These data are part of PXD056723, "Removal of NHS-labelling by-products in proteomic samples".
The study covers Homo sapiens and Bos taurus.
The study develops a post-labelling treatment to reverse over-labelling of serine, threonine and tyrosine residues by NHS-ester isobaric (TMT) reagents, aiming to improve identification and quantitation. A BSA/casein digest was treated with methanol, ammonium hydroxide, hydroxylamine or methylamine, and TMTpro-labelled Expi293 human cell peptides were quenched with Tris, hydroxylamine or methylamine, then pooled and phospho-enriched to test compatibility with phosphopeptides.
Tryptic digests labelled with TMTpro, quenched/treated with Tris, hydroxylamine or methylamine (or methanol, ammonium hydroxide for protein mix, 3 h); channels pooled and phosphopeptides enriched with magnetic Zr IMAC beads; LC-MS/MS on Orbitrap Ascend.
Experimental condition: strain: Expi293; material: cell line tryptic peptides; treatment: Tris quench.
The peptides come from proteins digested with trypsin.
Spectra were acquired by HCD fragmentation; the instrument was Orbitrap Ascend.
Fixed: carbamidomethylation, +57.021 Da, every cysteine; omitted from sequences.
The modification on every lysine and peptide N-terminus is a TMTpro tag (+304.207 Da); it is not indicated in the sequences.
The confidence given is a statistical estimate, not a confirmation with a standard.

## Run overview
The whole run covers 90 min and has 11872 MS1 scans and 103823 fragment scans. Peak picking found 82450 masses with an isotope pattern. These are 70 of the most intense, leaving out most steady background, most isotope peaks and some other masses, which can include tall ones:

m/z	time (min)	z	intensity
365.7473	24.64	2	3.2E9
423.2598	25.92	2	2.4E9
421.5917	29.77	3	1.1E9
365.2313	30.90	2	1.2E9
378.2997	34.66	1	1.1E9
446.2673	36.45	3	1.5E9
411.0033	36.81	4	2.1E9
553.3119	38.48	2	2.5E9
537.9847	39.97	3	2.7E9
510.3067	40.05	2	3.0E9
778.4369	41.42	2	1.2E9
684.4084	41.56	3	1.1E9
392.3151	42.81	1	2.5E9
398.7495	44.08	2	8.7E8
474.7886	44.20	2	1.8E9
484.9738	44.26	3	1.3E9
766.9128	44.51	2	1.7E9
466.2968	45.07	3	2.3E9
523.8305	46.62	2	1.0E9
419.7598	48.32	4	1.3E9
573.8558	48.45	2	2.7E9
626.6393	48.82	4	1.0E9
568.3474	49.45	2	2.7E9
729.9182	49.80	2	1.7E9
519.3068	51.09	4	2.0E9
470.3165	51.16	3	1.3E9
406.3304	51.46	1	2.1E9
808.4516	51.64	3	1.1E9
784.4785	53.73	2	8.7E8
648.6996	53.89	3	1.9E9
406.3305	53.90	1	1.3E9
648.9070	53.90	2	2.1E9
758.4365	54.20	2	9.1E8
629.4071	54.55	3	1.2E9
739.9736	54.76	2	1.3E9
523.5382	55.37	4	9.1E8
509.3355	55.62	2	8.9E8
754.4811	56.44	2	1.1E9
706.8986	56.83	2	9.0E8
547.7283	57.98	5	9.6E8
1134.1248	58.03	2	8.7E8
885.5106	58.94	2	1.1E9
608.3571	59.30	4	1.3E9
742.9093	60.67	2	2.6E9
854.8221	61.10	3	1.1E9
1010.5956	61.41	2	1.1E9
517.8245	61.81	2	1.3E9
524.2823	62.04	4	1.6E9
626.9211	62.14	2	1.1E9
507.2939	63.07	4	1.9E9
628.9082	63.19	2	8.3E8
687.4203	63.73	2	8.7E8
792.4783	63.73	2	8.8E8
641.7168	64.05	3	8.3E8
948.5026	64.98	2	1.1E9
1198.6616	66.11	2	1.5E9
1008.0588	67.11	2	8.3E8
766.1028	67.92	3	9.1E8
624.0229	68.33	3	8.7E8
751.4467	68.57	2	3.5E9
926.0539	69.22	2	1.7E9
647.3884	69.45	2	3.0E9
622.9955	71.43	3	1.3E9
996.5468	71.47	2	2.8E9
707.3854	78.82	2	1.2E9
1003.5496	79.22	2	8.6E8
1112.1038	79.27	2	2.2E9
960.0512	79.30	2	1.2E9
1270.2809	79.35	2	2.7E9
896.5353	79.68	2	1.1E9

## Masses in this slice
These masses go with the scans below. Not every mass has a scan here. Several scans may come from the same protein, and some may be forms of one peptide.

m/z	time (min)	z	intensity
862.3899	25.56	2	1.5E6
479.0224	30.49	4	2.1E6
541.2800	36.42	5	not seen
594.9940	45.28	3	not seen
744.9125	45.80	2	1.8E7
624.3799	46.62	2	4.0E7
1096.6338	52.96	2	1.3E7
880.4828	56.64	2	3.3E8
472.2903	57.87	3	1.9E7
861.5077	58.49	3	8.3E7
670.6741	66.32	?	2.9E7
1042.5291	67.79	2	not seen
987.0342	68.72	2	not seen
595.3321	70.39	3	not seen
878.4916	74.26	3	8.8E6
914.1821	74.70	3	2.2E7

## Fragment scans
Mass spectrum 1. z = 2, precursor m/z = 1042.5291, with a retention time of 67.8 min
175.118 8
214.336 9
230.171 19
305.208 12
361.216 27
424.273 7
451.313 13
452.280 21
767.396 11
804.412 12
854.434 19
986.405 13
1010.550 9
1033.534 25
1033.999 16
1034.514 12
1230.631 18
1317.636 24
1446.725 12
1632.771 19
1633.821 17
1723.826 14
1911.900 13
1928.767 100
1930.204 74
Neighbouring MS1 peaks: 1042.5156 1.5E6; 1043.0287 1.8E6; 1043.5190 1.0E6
Interpretation: FWESPETVSQLDSVR
Assignment confidence: near certain, 99%
Other possibilities: none found
Fragment matches:
175.118 → y1
361.216 → y3
452.280 → b1
767.396 → b3
804.412 → y7
854.434 → b4
1033.534 → p-18^2+
1033.999 → p-17^2+
1230.631 → y11
1317.636 → y12
1446.725 → y13
1632.771 → y14
1723.826 → b12

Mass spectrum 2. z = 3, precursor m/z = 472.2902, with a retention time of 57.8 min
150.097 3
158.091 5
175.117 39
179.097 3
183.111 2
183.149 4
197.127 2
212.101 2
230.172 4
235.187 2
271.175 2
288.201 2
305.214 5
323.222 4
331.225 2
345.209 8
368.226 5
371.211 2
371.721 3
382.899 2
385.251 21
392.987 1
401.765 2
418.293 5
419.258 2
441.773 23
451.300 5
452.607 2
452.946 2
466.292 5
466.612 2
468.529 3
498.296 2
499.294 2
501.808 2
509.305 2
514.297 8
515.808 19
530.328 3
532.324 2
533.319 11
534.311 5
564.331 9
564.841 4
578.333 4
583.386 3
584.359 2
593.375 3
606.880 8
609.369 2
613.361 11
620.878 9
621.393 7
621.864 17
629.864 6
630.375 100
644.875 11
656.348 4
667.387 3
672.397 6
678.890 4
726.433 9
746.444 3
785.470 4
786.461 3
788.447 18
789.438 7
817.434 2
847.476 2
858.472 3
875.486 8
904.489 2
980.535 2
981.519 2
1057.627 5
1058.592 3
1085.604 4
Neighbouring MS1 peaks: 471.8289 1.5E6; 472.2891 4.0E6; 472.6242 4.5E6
Interpretation: LDRLVEPLR
Assignment confidence: near certain, 99%
Other possibilities: none found
Fragment matches:
158.091 → y1-17
175.117 → y1
271.175 → y2-17
288.201 → y2
305.214 → tag ion
345.209 → b3^2+
368.226 → y3-17
385.251 → y3
418.293 → b1
441.773 → y7^2+
466.292 → p-18^3+
466.612 → p-17^3+
498.296 → internal-RLVE
499.294 → y8^2+
514.297 → y4
515.808 → b6^2+
533.319 → b2
564.331 → b7^2+
613.361 → y5
620.878 → b8^2+
672.397 → b3-17
726.433 → y6
785.470 → b4-17
980.535 → y8-17

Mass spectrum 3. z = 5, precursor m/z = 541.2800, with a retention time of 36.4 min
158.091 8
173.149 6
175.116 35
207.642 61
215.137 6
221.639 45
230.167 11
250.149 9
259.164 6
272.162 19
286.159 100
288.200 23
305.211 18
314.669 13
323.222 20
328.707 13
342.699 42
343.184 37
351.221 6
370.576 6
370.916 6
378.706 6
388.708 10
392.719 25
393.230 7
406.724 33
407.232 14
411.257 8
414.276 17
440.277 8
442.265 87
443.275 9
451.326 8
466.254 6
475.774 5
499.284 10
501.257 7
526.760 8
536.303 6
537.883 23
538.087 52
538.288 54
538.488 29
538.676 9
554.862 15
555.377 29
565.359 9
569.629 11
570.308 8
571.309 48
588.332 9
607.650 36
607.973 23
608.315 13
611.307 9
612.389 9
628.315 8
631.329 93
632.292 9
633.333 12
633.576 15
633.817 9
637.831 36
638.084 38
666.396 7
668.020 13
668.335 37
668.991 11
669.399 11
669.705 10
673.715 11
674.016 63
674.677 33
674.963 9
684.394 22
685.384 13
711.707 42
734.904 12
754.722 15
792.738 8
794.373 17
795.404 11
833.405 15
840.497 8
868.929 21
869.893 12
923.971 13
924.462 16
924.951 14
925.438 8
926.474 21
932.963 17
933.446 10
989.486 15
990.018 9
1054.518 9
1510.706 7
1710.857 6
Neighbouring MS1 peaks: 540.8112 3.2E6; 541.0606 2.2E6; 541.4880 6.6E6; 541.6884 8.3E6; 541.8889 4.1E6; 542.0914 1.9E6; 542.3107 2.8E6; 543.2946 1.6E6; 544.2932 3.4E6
Interpretation: no confident match

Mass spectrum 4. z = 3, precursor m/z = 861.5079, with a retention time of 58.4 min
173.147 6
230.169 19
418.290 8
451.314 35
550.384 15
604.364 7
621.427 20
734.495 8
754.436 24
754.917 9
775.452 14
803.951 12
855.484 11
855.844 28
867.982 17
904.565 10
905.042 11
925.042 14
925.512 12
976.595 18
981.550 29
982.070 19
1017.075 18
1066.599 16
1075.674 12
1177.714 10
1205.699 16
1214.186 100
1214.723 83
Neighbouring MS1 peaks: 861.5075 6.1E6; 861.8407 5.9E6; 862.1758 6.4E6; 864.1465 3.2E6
Interpretation: LLEDKNGEVQNLAVK
Assignment confidence: near certain, 99%
Other possibilities: none found
Fragment matches:
418.290 → b1
451.314 → y1
550.384 → y2
604.364 → b5^2+
621.427 → y3
734.495 → y4
754.436 → b8^2+
775.452 → b4
803.951 → b9^2+
855.844 → p-17^3+
867.982 → b10^2+
904.565 → y11^2+
976.595 → y6
981.550 → b12^2+
1017.075 → b13^2+
1066.599 → b14^2+
1075.674 → y7

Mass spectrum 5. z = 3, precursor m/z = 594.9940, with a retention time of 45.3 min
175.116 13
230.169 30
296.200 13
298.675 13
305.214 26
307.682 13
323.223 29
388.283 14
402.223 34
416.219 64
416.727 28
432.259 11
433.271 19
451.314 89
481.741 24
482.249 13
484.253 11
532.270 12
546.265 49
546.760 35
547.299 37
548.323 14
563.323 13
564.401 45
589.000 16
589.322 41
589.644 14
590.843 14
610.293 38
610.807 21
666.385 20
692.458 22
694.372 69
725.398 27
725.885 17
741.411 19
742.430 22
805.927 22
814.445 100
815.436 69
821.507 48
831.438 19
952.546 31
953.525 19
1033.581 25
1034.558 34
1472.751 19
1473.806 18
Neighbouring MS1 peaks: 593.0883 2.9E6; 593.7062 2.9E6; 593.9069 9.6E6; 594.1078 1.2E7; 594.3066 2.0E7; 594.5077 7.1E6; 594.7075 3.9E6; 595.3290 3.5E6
Interpretation: QNFHMEQLK
Assignment confidence: near certain, 99%
Other possibilities: none found
Fragment matches:
305.214 → tag ion
416.219 → b4^2+
433.271 → b1
451.314 → y1
481.741 → b5^2+
546.265 → b6^2+
564.401 → y2
589.000 → p-18^3+
589.322 → p-17^3+
610.293 → b7^2+
666.385 → a3
692.458 → y3
694.372 → b3
821.507 → y4
831.438 → b4
952.546 → y5

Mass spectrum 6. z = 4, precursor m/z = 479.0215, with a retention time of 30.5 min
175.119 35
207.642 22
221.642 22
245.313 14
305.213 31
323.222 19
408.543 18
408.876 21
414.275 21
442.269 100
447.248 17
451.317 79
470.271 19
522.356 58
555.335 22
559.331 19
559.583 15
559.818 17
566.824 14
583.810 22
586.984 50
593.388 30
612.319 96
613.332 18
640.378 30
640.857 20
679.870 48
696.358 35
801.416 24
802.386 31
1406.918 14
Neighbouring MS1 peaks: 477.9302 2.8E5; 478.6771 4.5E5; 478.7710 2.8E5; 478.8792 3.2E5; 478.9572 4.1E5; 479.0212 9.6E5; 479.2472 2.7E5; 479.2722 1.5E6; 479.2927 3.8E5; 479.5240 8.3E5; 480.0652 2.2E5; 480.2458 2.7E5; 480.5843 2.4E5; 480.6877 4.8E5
Interpretation: HLPDRQDGPAAK
Assignment confidence: near certain, 99%
Other possibilities: none found
Fragment matches:
221.642 → b1^2+
305.213 → tag ion
408.543 → b8^3+
408.876 → b8^3+ isotope
414.275 → a1
442.269 → b1
451.317 → y1
522.356 → y2
583.810 → b7^2+
593.388 → y3
612.319 → b8^2+
679.870 → y10^2+
696.358 → b10^2+

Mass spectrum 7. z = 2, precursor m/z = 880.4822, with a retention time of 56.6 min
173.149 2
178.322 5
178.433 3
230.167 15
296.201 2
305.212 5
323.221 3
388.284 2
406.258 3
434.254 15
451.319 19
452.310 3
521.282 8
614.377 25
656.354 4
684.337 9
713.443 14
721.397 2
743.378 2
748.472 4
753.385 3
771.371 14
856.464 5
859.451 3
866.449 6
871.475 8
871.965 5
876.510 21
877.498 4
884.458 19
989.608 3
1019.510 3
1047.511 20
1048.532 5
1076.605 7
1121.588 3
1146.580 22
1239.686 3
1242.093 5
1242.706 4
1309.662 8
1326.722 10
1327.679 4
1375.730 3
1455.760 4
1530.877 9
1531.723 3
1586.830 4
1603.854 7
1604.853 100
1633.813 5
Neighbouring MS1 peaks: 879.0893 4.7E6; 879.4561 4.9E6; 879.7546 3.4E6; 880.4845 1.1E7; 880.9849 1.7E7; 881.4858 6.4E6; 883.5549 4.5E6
Interpretation: ESYSIYVYK
Assignment confidence: near certain, 99%
Other possibilities: none found
Fragment matches:
305.212 → tag ion
406.258 → a1
434.254 → b1
451.319 → y1
521.282 → b2
614.377 → y2
656.354 → a3
684.337 → b3
713.443 → y3
743.378 → a4
753.385 → b4-18
771.371 → b4
856.464 → a5
866.449 → b5-18
871.475 → p-18^2+
871.965 → p-17^2+
876.510 → y4
884.458 → b5
989.608 → y5
1047.511 → b6
1076.605 → y6
1146.580 → b7
1239.686 → y7
1309.662 → b8
1326.722 → y8

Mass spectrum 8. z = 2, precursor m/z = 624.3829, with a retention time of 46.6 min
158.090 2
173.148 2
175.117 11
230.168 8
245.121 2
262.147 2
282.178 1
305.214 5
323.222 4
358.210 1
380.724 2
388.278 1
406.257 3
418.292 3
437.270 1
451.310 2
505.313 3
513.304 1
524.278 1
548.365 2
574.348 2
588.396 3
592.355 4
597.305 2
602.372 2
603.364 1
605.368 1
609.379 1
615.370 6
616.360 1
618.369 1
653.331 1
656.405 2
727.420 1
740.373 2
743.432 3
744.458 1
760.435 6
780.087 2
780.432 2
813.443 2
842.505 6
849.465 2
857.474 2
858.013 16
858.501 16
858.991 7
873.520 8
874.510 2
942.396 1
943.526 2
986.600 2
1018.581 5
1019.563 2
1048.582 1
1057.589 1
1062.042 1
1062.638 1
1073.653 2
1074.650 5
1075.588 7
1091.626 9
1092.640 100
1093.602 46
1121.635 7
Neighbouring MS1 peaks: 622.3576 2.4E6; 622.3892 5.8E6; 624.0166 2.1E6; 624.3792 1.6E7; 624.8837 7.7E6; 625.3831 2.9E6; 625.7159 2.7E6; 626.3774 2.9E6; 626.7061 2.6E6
Interpretation: TVSPALISR
Assignment confidence: near certain, 99%
Other possibilities: none found
Fragment matches:
158.090 → y1-17
175.117 → y1
245.121 → y2-17
262.147 → y2
358.210 → y3-17
406.257 → b1
574.348 → b3-18
592.355 → b3
615.370 → p-18^2+
656.405 → y6
743.432 → y7
760.435 → b5
842.505 → y8
873.520 → b6
986.600 → b7
1073.653 → b8

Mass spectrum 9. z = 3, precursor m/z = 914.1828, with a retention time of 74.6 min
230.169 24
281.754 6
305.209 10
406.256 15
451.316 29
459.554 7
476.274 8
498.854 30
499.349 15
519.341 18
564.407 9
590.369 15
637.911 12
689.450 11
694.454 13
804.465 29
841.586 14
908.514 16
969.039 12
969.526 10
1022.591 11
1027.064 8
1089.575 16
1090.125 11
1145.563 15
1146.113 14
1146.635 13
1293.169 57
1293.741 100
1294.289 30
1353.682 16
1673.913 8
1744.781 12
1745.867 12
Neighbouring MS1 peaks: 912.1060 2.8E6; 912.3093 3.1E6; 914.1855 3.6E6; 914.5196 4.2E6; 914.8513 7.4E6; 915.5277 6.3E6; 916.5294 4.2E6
Interpretation: TIAVDFASEDIYDKIK
Assignment confidence: near certain, 99%
Other possibilities: none found
Fragment matches:
406.256 → b1
451.316 → y1
498.854 → y3^2+
519.341 → b2
564.407 → y2
637.911 → y5^2+
689.450 → b4
694.454 → y6^2+
804.465 → b5
908.514 → p-17^3+
969.039 → y11^2+
1022.591 → b7
1353.682 → b10

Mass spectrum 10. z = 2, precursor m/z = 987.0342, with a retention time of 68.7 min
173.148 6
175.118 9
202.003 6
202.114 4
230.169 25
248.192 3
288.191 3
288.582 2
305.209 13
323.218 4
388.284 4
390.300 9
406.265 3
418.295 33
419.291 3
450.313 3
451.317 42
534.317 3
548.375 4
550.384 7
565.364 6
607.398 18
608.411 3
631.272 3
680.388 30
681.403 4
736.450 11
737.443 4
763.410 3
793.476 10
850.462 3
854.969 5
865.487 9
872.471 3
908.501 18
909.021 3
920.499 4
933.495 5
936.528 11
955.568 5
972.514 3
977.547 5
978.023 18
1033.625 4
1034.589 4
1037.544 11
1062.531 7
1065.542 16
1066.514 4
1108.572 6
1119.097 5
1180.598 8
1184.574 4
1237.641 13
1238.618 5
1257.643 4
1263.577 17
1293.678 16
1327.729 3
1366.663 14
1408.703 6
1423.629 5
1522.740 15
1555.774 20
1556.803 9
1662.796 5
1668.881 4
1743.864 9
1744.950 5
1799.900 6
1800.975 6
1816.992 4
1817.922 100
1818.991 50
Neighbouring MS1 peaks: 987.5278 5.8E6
Interpretation: IFDIDEAEEGVK
Assignment confidence: near certain, 99%
Other possibilities: none found
Fragment matches:
390.300 → a1
418.295 → b1
451.317 → y1
550.384 → y2
565.364 → b2
607.398 → y3
680.388 → b3
736.450 → y4
793.476 → b4
865.487 → y5
908.501 → b5
936.528 → y6
978.023 → p-18^2+
1037.544 → b6
1108.572 → b7
1180.598 → y8
1293.678 → y9
1366.663 → b9
1408.703 → y10
1522.740 → b11
1555.774 → y11

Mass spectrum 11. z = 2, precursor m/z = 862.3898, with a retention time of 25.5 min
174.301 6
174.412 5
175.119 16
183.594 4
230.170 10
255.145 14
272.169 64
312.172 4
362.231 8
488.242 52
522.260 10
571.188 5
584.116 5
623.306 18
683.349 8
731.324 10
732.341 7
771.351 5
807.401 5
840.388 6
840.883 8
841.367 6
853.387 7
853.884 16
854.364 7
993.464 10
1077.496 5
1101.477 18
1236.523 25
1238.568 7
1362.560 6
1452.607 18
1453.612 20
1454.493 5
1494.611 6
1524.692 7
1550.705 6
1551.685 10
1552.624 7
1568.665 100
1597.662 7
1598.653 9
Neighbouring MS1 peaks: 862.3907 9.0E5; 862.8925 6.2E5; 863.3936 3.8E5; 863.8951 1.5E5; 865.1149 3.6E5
Interpretation: GCTPSGEGADSEPR
Assignment confidence: near certain, 99%
Other possibilities: none found
Fragment matches:
175.119 → y1
255.145 → y2-17
272.169 → y2
362.231 → b1
488.242 → y4
522.260 → b2
623.306 → b3
731.324 → y7
807.401 → b5
853.387 → p-18^2+
853.884 → p-17^2+
993.464 → b7
1101.477 → y11
1236.523 → b10
1362.560 → y13
1452.607 → b12
1453.612 → b12 isotope

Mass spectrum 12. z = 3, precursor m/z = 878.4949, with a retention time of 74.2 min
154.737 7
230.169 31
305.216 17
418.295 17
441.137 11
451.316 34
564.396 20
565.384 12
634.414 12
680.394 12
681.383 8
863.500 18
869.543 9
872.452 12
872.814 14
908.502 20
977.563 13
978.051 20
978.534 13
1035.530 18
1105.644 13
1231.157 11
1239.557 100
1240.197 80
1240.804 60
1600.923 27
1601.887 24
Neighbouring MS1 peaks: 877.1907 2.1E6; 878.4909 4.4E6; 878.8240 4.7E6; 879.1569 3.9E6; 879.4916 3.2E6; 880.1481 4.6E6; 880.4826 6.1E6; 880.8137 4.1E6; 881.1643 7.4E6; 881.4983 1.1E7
Relative to scan 10, the neutral mass is about 660.41 Da heavier. Recurring here: scan 10's b1, b3, b5 and y1.
Interpretation: IFDIDEAEEGVKDLK
Assignment confidence: near certain, 99%
Other possibilities: none found
Fragment matches:
305.216 → tag ion
418.295 → b1
451.316 → y1
564.396 → y2
634.414 → y6^2+
680.394 → b3
863.500 → y10^2+
872.814 → p-17^3+
908.502 → b5
977.563 → y12^2+
978.051 → b12^2+
1035.530 → b13^2+

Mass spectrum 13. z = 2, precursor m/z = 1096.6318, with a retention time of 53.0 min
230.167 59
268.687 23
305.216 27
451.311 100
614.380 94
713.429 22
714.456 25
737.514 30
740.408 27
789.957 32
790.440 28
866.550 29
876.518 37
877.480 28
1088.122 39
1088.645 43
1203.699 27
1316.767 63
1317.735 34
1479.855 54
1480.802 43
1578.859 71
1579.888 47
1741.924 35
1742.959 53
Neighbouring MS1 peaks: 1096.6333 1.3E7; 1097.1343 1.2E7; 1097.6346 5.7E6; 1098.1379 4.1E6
Against scan 7, the neutral mass is about 432.30 Da heavier. Recurring here: that scan's y1, y2 and y4. Moved by the same mass: that scan's b1 to 866.550 (b2 here), b5 to 1316.767 (b6 here).
Interpretation: KESYSIYVYK
Assignment confidence: near certain, 99%
Other possibilities: none found
Fragment matches:
305.216 → tag ion
451.311 → y1
614.380 → y2
737.514 → b1
740.408 → b7^2+
789.957 → b8^2+
866.550 → b2
876.518 → y4
1088.122 → p-17^2+
1203.699 → b5
1316.767 → b6
1479.855 → b7

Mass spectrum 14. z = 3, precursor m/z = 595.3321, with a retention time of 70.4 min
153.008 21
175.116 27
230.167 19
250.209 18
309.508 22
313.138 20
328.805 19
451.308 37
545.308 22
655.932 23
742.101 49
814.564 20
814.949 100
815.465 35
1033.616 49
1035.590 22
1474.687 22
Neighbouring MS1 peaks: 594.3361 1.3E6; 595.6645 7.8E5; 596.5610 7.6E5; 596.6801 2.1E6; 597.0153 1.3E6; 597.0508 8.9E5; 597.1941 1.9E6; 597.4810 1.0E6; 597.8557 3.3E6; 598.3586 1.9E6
Interpretation: none found

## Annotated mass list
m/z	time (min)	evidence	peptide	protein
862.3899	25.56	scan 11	GCTPSGEGADSEPR	GPKOW
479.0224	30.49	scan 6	HLPDRQDGPAAK	GPKOW
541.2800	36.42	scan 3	unlabelled	-
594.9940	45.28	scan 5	QNFHMEQLK	SMARCC1
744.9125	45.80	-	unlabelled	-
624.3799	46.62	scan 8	TVSPALISR	CAND1
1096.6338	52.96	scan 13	KESYSIYVYK	H2BC11 (or a close relative)
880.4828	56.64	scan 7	ESYSIYVYK	H2BC11 (or a close relative)
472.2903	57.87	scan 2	LDRLVEPLR	CAND1
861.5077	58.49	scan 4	LLEDKNGEVQNLAVK	CAND1 (or a close relative)
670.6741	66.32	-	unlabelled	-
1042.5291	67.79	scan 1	FWESPETVSQLDSVR	SMARCC1
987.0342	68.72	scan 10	IFDIDEAEEGVK	EIF2S2
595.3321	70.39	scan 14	unlabelled	-
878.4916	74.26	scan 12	IFDIDEAEEGVKDLK	EIF2S2
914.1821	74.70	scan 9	TIAVDFASEDIYDKIK	HSD17B12

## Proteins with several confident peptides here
- Scans 1 and 5: 2 peptides of SWI/SNF complex subunit SMARCC1 (SMARCC1, Q92922). These scans cover residues 42-56 and 940-948 of its 1105 residues.
- Scans 2, 4 and 8: 3 peptides of Cullin-associated NEDD8-dissociated protein 1 (CAND1, Q86VP6). These scans cover residues 56-70, 374-382 and 1142-1150 of its 1230 residues. 1 of the peptides could also come from a close relative.
- Scans 6 and 11: 2 peptides of G-patch domain and KOW motifs-containing protein (GPKOW, Q92917). These scans cover residues 136-149 and 335-346 of its 476 residues.
- Scans 7 and 13: 2 peptides of Histone H2B type 1-J (H2BC11, P06899). These scans cover residues 35-44 of its 126 residues. Each could also come from a close relative.
- Scans 10 and 12: 2 peptides of Eukaryotic translation initiation factor 2 subunit 2 (EIF2S2, P20042). These scans cover residues 88-102 of its 333 residues.